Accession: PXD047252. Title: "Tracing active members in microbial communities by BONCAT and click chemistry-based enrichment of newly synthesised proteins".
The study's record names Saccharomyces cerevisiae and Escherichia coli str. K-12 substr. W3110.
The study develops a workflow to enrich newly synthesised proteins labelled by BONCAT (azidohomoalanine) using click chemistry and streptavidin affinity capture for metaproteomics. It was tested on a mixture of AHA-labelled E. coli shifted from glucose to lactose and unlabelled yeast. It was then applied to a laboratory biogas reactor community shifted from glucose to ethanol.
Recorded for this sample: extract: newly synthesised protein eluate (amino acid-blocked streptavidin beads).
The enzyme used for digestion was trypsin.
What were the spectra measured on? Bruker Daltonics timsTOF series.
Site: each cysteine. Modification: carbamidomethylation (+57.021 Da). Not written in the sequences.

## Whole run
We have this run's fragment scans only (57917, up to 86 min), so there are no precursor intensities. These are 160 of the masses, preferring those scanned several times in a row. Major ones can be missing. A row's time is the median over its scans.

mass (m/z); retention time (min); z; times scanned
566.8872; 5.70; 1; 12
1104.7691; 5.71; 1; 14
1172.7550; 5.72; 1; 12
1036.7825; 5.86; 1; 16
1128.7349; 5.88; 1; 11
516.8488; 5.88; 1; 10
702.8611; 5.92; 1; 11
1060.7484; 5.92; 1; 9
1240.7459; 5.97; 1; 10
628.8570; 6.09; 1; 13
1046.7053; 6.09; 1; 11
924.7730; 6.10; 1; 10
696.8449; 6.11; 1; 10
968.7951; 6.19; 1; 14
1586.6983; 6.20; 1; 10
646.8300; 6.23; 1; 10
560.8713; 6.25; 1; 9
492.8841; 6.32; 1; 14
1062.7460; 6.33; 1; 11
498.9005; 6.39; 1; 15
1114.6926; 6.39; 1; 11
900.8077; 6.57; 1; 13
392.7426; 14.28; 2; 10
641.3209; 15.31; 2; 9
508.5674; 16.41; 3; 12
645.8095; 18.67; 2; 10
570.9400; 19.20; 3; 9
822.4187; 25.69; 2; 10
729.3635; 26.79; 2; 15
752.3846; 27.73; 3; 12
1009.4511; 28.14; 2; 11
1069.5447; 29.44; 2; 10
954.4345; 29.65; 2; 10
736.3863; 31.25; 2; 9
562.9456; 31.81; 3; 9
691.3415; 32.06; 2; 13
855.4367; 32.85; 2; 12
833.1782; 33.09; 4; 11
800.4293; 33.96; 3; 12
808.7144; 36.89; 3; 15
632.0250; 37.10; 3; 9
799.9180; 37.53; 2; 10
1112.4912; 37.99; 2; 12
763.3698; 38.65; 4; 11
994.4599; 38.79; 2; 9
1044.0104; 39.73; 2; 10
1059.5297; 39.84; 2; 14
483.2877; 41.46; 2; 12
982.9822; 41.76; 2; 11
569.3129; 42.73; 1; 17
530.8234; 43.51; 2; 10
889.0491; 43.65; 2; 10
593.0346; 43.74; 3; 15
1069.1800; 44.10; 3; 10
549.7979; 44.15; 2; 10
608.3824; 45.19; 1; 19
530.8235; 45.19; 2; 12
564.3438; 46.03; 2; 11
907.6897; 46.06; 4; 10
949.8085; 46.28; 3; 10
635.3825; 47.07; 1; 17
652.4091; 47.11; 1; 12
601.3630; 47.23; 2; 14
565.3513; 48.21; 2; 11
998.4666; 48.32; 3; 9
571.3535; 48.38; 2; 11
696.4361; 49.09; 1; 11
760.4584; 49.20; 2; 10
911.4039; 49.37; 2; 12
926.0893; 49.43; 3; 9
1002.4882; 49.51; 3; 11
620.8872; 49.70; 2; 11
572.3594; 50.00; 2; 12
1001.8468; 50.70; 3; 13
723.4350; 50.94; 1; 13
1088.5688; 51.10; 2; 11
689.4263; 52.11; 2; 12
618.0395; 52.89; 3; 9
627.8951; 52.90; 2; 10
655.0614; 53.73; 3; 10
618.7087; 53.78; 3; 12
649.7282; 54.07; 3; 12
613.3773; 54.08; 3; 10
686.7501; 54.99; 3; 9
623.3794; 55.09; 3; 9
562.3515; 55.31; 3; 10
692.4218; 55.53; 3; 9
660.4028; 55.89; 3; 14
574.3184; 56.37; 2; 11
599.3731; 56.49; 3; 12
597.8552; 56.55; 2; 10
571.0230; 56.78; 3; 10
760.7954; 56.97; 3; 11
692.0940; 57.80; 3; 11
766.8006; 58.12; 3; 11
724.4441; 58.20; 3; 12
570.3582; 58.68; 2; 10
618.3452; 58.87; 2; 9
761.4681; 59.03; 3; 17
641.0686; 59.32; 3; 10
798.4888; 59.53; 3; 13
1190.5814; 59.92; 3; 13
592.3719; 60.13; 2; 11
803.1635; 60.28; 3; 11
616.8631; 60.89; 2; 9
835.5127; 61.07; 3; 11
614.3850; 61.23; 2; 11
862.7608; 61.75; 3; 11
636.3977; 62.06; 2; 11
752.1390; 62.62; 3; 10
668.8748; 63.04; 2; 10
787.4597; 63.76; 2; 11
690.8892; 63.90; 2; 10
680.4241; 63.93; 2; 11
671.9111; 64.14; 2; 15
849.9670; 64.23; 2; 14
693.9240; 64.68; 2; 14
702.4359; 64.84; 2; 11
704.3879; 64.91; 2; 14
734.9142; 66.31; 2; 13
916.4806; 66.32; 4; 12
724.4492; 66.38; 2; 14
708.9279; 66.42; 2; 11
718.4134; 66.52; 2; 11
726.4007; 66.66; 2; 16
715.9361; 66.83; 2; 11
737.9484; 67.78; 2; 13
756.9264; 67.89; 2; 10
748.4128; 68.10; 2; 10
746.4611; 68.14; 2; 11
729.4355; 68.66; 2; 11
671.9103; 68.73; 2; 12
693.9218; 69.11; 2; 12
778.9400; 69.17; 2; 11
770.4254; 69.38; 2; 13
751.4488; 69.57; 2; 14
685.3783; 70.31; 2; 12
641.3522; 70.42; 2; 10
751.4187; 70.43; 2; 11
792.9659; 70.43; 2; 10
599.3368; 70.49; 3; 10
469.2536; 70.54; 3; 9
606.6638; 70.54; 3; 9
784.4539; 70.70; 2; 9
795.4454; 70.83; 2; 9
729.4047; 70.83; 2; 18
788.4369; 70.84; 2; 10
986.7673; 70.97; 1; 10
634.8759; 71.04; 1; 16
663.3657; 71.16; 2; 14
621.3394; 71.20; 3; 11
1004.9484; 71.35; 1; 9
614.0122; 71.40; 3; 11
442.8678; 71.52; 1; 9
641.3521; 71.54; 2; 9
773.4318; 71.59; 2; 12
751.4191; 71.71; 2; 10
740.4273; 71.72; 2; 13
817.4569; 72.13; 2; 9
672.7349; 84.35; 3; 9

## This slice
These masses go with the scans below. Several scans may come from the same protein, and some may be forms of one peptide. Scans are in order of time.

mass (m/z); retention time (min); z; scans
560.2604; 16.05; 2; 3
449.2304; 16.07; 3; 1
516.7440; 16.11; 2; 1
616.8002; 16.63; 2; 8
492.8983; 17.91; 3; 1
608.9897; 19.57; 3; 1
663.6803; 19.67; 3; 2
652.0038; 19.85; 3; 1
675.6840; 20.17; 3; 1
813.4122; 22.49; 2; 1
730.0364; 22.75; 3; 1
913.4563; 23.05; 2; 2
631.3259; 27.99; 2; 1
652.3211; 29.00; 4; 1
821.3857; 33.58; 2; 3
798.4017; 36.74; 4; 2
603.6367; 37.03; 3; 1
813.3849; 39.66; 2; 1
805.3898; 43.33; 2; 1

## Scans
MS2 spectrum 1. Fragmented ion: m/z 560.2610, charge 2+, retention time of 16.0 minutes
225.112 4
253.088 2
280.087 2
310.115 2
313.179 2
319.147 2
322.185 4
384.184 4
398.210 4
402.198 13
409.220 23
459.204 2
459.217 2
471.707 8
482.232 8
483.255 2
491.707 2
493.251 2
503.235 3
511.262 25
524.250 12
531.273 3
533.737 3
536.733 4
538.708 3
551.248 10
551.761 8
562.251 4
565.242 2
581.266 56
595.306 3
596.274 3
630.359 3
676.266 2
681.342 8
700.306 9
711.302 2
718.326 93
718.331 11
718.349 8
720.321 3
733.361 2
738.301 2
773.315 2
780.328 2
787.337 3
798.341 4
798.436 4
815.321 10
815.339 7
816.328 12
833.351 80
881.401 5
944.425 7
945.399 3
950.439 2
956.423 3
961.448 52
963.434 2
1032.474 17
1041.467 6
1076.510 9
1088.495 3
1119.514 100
Peaks accounted for:
322.185  y2
409.220  y3
524.250  y4
581.266  y5
718.326  y6
833.351  y7
961.448  y8
1032.474  y9
402.198  b4
596.274  b6
711.302  b7
798.341  b8
945.399  b9
700.306  y6-H2O
815.339  y7-H2O
816.328  y7-NH3
944.425  y8-NH3
384.184  b4-H2O
780.328  b8-H2O
551.248  precursor-H2O++
1119.514  precursor
310.115  internal DHG
Peptide call: SAKDHGDSFR, probability 0.99
Protein: Glutamate/aspartate import solute-binding protein (gltI, P37902)

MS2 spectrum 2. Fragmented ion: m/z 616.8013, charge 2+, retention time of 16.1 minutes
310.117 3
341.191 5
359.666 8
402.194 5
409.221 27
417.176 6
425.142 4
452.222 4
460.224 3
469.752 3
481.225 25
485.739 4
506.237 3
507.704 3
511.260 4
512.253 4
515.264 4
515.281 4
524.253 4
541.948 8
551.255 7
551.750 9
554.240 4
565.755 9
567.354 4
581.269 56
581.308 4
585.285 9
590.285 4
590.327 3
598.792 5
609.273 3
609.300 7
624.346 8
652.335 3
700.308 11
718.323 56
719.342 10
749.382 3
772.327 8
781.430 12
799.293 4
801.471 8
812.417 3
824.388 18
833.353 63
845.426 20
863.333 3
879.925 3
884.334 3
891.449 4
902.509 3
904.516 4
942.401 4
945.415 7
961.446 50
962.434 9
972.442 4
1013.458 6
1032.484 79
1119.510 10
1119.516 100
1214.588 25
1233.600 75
Against scan 1, this peptide measures about 113.08 Da heavier. The peaks in common include scan 1's y3, y4, y5, y6, y7, y8 and y9. Moved by the same mass: that scan's b4 to 515.281 (b5 here), b7 to 824.388 (b8 here).
Peaks accounted for:
409.221  y3
524.253  y4
581.269  y5
718.323  y6
359.666  y6++
833.353  y7
417.176  y7++
961.446  y8
481.225  y8++
1032.484  y9
1119.516  y10
515.281  b5
652.335  b6
824.388  b8
506.237  y4-H2O
700.308  y6-H2O
551.255  y10-H2O++
551.750  y10-NH3++
624.346  a6
310.117  internal DHG
425.142  internal DHGD
452.222  internal AKDH
Peptide call: ISAKDHGDSFR, probability 0.99
Protein: Glutamate/aspartate import solute-binding protein (gltI, P37902)

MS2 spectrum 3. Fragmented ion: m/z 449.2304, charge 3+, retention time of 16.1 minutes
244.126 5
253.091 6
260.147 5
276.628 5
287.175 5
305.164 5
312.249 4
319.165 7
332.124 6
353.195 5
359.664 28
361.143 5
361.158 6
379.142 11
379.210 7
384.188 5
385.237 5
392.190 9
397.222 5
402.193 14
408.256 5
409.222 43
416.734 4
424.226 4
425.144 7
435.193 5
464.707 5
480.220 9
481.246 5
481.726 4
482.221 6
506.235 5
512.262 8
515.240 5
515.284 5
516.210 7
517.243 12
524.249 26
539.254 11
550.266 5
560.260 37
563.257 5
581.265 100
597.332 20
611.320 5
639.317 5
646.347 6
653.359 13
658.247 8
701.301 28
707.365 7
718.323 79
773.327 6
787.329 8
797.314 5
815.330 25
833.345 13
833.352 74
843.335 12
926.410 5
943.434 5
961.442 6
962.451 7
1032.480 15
Compared with scan 2, the neutral mass is about 113.08 Da heavier. Shared peaks include that scan's y3, y4, y5, y6, y6++, y7, y8 and y9.
Peaks accounted for:
409.222  y3
524.249  y4
581.265  y5
718.323  y6
359.664  y6++
833.352  y7
961.442  y8
1032.480  y9
560.260  y10++
385.237  b4
305.164  y2-NH3
392.190  y3-NH3
506.235  y4-H2O
563.257  y5-H2O
701.301  y6-NH3
815.330  y7-H2O
943.434  y8-H2O
253.091  internal DH
402.193  internal SAKD
962.451  y8 isotope
Peptide call: IISAKDHGDSFR, probability 0.99
Protein: Glutamate/aspartate import solute-binding protein (gltI, P37902)

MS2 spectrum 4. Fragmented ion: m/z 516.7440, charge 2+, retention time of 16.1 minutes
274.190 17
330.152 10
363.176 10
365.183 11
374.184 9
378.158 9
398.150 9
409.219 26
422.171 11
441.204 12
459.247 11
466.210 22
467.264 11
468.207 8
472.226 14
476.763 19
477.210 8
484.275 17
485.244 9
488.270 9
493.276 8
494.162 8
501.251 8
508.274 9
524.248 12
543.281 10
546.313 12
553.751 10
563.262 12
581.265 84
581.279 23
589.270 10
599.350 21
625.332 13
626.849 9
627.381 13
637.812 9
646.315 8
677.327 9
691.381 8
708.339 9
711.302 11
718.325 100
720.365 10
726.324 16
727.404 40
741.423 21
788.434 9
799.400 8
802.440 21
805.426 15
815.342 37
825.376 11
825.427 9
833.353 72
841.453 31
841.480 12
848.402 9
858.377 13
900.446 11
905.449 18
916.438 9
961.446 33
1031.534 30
Compared with scan 1, the neutral mass is about 87.03 Da lighter. The peaks in common include that scan's y3, y4, y5, y6, y7 and y8. Moved by the same mass: scan 1's b8 to 711.302 (b7 here), b9 to 858.377 (b8 here).
Peaks accounted for:
409.219  y3
524.248  y4
581.265  y5
718.325  y6
833.353  y7
961.446  y8
711.302  b7
858.377  b8
563.262  y5-H2O
815.342  y7-H2O
472.226  y8-H2O++
Peptide call: AKDHGDSFR, probability 0.99
Protein: Glutamate/aspartate import solute-binding protein (gltI, P37902)

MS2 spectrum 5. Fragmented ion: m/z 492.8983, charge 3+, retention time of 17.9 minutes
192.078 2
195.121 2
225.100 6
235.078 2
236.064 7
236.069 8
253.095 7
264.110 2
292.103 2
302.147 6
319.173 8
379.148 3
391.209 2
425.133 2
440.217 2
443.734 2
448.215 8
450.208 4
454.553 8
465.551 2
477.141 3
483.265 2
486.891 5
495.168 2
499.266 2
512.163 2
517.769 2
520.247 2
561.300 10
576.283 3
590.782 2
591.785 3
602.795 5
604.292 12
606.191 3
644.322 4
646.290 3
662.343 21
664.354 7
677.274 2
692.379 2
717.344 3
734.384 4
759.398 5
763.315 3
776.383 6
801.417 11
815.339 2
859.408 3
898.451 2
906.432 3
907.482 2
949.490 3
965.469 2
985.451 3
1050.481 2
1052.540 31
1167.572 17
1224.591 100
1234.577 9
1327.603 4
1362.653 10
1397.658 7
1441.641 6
Peaks accounted for:
319.173  y3
448.215  y4
561.300  y5
662.343  y6
483.265  y8++
1052.540  y9
1167.572  y10
1224.591  y11
454.553  y12+++
253.095  b2
425.133  b4
512.163  b5
815.339  b7
302.147  y3-NH3
801.417  y7-NH3
517.769  y9-H2O++
604.292  y11-NH3++
292.103  b3-H2O
225.100  a2
486.891  precursor-H2O+++
391.209  internal SFR
Peptide call: DHGDSFRTLESGR, probability 0.99
Protein: Glutamate/aspartate import solute-binding protein (gltI, P37902)

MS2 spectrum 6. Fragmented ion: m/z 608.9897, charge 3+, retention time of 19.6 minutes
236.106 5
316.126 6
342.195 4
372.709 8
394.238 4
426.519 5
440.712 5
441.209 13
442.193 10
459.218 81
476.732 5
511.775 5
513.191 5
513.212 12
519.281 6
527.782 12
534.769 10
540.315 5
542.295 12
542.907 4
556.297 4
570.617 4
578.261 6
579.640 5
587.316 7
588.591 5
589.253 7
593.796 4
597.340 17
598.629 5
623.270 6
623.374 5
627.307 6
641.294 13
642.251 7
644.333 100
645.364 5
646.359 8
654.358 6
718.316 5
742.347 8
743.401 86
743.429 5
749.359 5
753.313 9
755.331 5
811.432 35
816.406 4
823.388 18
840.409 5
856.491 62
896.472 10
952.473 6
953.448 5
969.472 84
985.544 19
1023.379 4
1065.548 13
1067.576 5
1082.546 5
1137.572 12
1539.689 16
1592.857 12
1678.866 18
Peaks accounted for:
459.218  y4
587.316  y5
644.333  y6
743.401  y7
856.491  y8
985.544  y9
749.359  y13++
540.315  b5
654.358  b6
969.472  b8
1082.546  b9
1678.866  b15
441.209  y4-H2O
442.193  y4-NH3
627.307  y6-NH3
476.732  b8-NH3++
1065.548  b9-NH3
316.126  internal WE
642.251  internal PDNWE
755.331  internal PDNWEI
Peptide call: AKKPDNWEIVGKPQSQ, probability 0.99
Protein: Glutamate/aspartate import solute-binding protein (gltI, P37902)

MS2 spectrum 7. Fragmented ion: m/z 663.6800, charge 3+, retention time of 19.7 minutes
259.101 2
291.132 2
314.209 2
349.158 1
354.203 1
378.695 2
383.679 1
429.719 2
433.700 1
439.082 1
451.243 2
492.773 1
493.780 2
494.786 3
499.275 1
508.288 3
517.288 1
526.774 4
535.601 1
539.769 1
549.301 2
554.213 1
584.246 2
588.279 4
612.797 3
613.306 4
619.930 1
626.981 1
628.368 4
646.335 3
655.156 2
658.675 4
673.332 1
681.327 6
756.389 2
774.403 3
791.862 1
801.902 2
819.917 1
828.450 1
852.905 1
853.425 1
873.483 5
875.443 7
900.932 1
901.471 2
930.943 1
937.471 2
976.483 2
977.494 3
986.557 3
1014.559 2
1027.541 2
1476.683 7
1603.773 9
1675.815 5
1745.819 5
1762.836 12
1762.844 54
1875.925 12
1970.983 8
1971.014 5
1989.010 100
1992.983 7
Against scan 3, this peptide measures about 643.35 Da heavier. Moved by the same mass, divided by the ion's charge: that scan's y6++ to 681.327 (y12++ here), y7 to 1476.683 (y13 here), y9 to 1675.815 (y15 here).
Peaks accounted for:
526.774  y9++
612.797  y11++
681.327  y12++
1476.683  y13
1675.815  y15
1762.844  y16
1875.925  y17
314.209  b3
628.368  b6
937.471  b9
1745.819  y16-NH3
1989.010  precursor
Peptide call: IISAKDHGDSFRTLESGR, probability 0.90
Protein: Glutamate/aspartate import solute-binding protein (gltI, P37902)
Likely interfering peptide: SGTRKEELLTTQEELQK [z=3] - y5 646.335, y7 875.443, b8 901.471, b9 1014.559

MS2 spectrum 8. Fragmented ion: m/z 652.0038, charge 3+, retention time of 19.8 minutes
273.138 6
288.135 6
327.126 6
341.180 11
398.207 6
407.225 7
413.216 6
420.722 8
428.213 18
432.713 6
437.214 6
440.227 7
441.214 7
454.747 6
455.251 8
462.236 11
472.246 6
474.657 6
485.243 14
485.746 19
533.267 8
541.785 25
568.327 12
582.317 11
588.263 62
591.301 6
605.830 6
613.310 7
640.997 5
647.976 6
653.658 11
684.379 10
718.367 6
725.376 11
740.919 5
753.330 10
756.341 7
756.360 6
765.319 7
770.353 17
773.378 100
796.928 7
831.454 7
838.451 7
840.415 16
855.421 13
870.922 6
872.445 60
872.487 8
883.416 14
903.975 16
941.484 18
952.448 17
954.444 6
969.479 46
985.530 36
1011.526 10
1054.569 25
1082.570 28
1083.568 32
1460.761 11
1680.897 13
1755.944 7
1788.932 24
Relative to scan 6, this peptide measures about 129.04 Da heavier. Shared peaks include that scan's b8 and b9. Shifted by that mass: scan 6's y4 to 588.263 (y5 here), y6 to 773.378 (y7 here), y7 to 872.445 (y8 here), y8 to 985.530 (y9 here).
Peaks accounted for:
588.263  y5
773.378  y7
872.445  y8
985.530  y9
420.722  b7++
969.479  b8
485.243  b8++
1082.570  b9
541.785  b9++
903.975  b16++
855.421  y8-NH3
428.213  y8-NH3++
952.448  b8-NH3
533.267  b9-NH3++
582.317  b10-H2O++
1788.932  b16-H2O
941.484  a8
1054.569  a9
341.180  internal KPD
1083.568  b9 isotope
Peptide call: AKKPDNWEIVGKPQSQE, probability 0.90
Protein: Glutamate/aspartate import solute-binding protein (gltI, P37902)

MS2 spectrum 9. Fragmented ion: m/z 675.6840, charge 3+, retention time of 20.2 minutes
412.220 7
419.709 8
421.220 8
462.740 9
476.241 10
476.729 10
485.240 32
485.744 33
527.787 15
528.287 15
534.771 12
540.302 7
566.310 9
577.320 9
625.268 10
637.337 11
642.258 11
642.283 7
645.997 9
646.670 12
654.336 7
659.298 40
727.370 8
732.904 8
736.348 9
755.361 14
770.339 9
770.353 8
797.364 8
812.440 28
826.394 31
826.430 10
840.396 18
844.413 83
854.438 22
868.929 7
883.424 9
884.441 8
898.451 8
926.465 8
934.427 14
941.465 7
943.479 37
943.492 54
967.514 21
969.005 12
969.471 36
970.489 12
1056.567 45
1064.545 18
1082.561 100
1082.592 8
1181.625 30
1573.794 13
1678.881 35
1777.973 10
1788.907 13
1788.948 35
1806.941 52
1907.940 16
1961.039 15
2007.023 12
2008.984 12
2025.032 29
Relative to scan 8, this peptide measures about 71.04 Da heavier. Shared peaks include that scan's b8, b8++ and b9. Moved by the same mass: scan 8's y5 to 659.298 (y6 here), y7 to 844.413 (y8 here), y8 to 943.479 (y9 here), y9 to 1056.567 (y10 here).
Peaks accounted for:
659.298  y6
844.413  y8
943.479  y9
1056.567  y10
969.471  b8
485.240  b8++
1082.561  b9
1181.625  b10
1678.881  b15
1806.941  b16
826.394  y8-H2O
840.396  y15-H2O++
476.729  b8-NH3++
1064.545  b9-H2O
2025.032  precursor
485.744  b8++ isotope
Peptide call: AKKPDNWEIVGKPQSQEA, probability 0.90
Protein: Glutamate/aspartate import solute-binding protein (gltI, P37902)

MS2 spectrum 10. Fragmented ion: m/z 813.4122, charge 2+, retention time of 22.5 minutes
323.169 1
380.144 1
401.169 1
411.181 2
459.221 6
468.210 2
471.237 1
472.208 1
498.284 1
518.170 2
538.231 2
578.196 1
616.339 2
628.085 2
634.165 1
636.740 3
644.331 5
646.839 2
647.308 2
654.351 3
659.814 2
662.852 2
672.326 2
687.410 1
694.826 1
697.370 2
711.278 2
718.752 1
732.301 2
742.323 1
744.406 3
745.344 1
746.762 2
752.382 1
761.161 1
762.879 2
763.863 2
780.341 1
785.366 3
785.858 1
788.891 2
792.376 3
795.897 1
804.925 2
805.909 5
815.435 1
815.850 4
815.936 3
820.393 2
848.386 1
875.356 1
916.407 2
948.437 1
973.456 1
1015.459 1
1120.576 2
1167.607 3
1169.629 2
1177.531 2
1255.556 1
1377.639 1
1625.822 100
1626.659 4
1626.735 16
Peaks accounted for: -
Peptide call: unknown

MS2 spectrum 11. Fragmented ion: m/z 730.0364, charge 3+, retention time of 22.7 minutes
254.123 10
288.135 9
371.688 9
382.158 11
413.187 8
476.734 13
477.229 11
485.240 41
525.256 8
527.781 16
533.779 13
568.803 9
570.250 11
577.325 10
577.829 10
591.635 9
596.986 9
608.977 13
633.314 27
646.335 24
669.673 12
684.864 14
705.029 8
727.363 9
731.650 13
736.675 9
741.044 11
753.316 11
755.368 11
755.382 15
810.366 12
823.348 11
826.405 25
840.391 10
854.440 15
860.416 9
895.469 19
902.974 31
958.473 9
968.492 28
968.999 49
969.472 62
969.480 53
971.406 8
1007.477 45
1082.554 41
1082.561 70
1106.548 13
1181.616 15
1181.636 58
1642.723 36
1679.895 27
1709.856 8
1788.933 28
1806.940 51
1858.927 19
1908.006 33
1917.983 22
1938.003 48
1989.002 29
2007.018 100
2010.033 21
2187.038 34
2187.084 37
Relative to scan 9, this peptide measures about 163.06 Da heavier. Shared peaks include scan 9's b8, b8++, b9, b10 and b16. Moved by the same mass: scan 9's y8 to 1007.477 (y9 here), y9 to 1106.548 (y10 here).
Peaks accounted for:
382.158  y3
1007.477  y9
1106.548  y10
1989.002  y17
969.480  b8
485.240  b8++
1082.561  b9
1181.636  b10
1806.940  b16
968.492  b17++
2007.018  b18
476.734  b8-NH3++
1788.933  b16-H2O
895.469  b16-NH3++
1917.983  b17-H2O
570.250  internal PQSQE
968.999  b17++ isotope
Peptide call: AKKPDNWEIVGKPQSQEAY, probability 0.90
Protein: Glutamate/aspartate import solute-binding protein (gltI, P37902)

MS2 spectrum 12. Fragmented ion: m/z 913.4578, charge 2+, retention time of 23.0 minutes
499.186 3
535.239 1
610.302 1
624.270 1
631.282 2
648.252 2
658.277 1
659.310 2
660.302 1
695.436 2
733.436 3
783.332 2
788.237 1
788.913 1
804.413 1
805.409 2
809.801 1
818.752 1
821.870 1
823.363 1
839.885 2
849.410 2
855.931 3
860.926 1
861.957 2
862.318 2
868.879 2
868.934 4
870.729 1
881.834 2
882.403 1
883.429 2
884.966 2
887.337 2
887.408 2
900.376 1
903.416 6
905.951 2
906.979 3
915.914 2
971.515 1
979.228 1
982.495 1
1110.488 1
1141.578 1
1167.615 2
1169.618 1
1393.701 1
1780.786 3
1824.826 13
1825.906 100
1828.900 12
Peaks accounted for:
849.410  y15++
883.429  b7
982.495  b8
1167.615  b10
804.413  b14++
868.934  b15++
1825.906  precursor
Peptide call: KPDNWEIVGKPQSQEA, probability 0.90
Protein: Glutamate/aspartate import solute-binding protein (gltI, P37902)

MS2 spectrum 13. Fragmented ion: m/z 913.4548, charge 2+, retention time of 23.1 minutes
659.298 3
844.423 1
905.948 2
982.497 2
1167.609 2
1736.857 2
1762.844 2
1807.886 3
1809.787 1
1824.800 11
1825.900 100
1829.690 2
Peaks accounted for:
659.298  y6
982.497  b8
1167.609  b10
1736.857  b15
1825.900  precursor
Peptide call: KPDNWEIVGKPQSQEA, probability 0.60; else something unlisted, probability 0.40
Protein: Glutamate/aspartate import solute-binding protein (gltI, P37902), if the peptide is right

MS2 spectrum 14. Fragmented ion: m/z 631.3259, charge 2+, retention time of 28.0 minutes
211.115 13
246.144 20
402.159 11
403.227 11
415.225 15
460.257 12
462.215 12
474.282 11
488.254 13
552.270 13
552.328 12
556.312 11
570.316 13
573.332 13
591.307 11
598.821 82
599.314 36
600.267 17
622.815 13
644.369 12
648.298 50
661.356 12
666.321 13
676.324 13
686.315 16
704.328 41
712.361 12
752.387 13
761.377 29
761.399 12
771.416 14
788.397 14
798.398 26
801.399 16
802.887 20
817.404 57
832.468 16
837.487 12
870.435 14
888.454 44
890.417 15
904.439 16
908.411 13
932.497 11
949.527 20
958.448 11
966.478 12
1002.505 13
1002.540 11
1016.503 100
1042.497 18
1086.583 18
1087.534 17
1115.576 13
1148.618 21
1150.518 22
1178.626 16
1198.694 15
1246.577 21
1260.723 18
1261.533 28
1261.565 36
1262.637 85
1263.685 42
Peaks accounted for:
246.144  y2
488.254  b4
704.328  b6
817.404  b7
888.454  b8
1016.503  b9
1115.576  b10
686.315  b6-H2O
870.435  b8-H2O
460.257  a4
622.815  precursor-NH3++
Peptide call: KLMDDTIAQVQ, probability 0.99
Protein: Glutamate/aspartate import solute-binding protein (gltI, P37902)

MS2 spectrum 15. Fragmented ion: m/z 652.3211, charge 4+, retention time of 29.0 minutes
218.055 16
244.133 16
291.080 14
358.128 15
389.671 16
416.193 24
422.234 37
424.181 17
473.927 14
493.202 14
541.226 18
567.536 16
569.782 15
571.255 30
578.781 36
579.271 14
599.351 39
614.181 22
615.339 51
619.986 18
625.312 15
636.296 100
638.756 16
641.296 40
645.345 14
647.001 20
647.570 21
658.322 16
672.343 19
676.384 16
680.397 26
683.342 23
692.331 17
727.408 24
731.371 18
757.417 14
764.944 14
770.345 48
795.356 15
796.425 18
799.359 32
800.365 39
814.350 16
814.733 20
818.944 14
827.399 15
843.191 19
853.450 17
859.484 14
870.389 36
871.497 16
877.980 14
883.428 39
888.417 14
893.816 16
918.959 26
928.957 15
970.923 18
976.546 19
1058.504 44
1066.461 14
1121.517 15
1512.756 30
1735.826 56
Peaks accounted for:
579.271  y4
636.296  y5
799.359  y6
870.389  y7
918.959  y16++
641.296  b5
770.345  b6
883.428  b7
422.234  b11+++
731.371  b13-H2O++
Peptide call: KPDNWEIVGKPQSQEAYGCMLR, probability 0.90
Protein: Glutamate/aspartate import solute-binding protein (gltI, P37902)

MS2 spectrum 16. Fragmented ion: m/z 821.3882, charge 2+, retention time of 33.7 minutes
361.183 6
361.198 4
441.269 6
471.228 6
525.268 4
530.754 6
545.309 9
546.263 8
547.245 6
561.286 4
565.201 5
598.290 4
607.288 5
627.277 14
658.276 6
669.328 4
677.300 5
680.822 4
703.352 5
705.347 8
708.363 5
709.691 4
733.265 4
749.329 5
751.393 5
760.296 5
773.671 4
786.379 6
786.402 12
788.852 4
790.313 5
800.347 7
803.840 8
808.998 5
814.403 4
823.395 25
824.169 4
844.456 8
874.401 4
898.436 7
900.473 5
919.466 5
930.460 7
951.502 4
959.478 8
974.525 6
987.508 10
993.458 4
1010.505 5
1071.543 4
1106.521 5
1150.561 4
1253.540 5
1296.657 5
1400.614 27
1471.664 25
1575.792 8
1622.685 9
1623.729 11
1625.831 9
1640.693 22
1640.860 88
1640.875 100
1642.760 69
Peaks accounted for:
361.183  y3
545.309  y5
844.456  y8
959.478  y9
1106.521  y10
1253.540  y11
627.277  y11++
1400.614  y12
1471.664  y13
Peptide call: AVAFM(+15.99)M(+15.99)DDALLAGER, probability 0.90
Protein: Glutamate/aspartate import solute-binding protein (gltI, P37902)

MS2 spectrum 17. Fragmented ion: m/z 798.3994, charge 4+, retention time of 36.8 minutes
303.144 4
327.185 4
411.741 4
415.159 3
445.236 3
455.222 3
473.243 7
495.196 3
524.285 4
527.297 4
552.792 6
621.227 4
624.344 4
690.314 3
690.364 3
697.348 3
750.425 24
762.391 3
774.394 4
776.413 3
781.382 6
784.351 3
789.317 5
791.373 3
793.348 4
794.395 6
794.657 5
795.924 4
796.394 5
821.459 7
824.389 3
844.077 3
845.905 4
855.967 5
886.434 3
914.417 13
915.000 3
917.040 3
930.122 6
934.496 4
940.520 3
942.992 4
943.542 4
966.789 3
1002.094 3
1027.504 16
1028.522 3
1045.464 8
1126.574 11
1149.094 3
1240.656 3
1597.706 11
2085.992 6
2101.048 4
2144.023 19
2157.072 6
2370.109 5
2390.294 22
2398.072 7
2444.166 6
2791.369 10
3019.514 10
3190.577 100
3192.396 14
Peaks accounted for: -
Peptide call: no reliable match

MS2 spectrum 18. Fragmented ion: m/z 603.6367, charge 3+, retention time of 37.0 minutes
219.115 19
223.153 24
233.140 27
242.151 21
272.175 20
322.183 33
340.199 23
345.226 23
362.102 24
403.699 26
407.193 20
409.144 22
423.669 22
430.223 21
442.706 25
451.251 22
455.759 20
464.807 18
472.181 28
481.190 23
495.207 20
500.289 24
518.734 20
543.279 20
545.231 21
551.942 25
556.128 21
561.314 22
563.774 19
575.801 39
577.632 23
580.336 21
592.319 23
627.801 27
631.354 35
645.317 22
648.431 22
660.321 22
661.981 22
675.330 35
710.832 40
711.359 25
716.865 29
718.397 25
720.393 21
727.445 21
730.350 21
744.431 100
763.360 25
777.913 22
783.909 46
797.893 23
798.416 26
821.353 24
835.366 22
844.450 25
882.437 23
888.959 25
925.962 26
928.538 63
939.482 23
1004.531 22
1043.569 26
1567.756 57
Peaks accounted for:
631.354  y6
744.431  y7
928.538  y9
1043.569  y10
645.317  y12++
710.832  y13++
1567.756  y14
242.151  b3
543.279  y5-NH3
Peptide call: AVAFMMDDALLAGERAK, probability 0.90
Protein: Glutamate/aspartate import solute-binding protein (gltI, P37902)

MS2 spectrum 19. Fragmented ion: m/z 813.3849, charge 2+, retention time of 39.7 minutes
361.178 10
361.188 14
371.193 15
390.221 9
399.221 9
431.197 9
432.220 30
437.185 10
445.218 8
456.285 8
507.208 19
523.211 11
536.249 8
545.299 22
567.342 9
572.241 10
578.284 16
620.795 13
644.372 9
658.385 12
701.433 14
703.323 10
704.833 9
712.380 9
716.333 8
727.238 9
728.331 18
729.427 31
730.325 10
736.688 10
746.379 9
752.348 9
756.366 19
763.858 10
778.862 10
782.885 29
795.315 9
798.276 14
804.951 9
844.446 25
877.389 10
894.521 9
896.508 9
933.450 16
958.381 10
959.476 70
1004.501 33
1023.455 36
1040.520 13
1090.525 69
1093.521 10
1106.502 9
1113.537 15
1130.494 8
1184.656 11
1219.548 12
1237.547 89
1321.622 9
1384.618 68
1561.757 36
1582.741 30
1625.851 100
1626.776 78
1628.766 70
Relative to scan 16, the neutral mass is about 16.01 Da lighter. The peaks in common include scan 16's y3, y5, y8 and y9. Moved by the same mass: that scan's y10 to 1090.525, y11 to 1237.547, y12 to 1384.618.
Peaks accounted for:
361.178  y3
432.220  y4
545.299  y5
658.385  y6
729.427  y7
844.446  y8
959.476  y9
1090.525  y10
1237.547  y11
1384.618  y12
728.331  y13++
536.249  b5
1219.548  y11-H2O
371.193  internal LAGE
Peptide call: AVAFM(+15.99)MDDALLAGER, probability 0.90; else AVAFMM(+15.99)DDALLAGER, probability 0.10
Protein: Glutamate/aspartate import solute-binding protein (gltI, P37902)

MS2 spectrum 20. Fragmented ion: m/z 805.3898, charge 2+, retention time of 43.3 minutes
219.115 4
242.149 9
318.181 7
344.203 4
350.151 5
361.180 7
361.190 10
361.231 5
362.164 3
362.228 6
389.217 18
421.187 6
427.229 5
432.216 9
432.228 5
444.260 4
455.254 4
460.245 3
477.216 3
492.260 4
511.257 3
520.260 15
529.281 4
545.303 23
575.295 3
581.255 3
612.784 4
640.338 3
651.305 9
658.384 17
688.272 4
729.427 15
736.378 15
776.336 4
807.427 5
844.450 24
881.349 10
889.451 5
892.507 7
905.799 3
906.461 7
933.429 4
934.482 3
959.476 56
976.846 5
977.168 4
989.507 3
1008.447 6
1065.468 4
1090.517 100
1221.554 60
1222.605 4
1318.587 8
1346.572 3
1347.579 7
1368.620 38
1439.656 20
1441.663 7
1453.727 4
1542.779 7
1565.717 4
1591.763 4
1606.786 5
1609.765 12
Compared with scan 19, the neutral mass is about 15.99 Da lighter. Recurring here: that scan's y3, y4, y5, y6, y7, y8, y9 and y10. Moved by the same mass: scan 19's b5 to 520.260, y11 to 1221.554, y12 to 1368.620.
Peaks accounted for:
361.180  y3
432.216  y4
545.303  y5
658.384  y6
729.427  y7
844.450  y8
959.476  y9
1090.517  y10
1221.554  y11
1368.620  y12
1439.656  y13
242.149  b3
389.217  b4
520.260  b5
651.305  b6
881.349  b8
1065.468  b10
492.260  a5
1609.765  precursor
318.181  internal VAF
350.151  internal AFM
Peptide call: AVAFMMDDALLAGER, probability 0.99
Protein: Glutamate/aspartate import solute-binding protein (gltI, P37902)

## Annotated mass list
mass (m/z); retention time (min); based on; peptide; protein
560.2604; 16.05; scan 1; SAKDHGDSFR; gltI
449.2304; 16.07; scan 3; IISAKDHGDSFR; gltI
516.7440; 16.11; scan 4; AKDHGDSFR; gltI
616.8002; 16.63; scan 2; ISAKDHGDSFR; gltI
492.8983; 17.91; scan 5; DHGDSFRTLESGR; gltI
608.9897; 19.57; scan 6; AKKPDNWEIVGKPQSQ; gltI
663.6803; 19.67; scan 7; IISAKDHGDSFRTLESGR; gltI
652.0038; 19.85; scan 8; AKKPDNWEIVGKPQSQE; gltI
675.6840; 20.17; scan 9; AKKPDNWEIVGKPQSQEA; gltI
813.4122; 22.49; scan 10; unknown; -
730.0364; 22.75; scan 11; AKKPDNWEIVGKPQSQEAY; gltI
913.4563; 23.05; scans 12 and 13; KPDNWEIVGKPQSQEA; gltI
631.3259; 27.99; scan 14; KLMDDTIAQVQ; gltI
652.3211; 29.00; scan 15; KPDNWEIVGKPQSQEAYGCMLR; gltI
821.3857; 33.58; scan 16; AVAFM(+15.99)M(+15.99)DDALLAGER; gltI
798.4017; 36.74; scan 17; unknown; -
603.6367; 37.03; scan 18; AVAFMMDDALLAGERAK; gltI
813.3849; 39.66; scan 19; AVAFM(+15.99)MDDALLAGER (site uncertain); gltI
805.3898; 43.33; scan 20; AVAFMMDDALLAGER; gltI

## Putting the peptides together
- Scans 1, 2, 3, 4, 5, 6, 7, 8, 9, 11, 12, 14, 15, 16, 18, 19 and 20: 15 peptides of Glutamate/aspartate import solute-binding protein (gltI, P37902). These scans cover residues 181-239 and 247-257 of its 302 residues. Scan 13 may belong here too.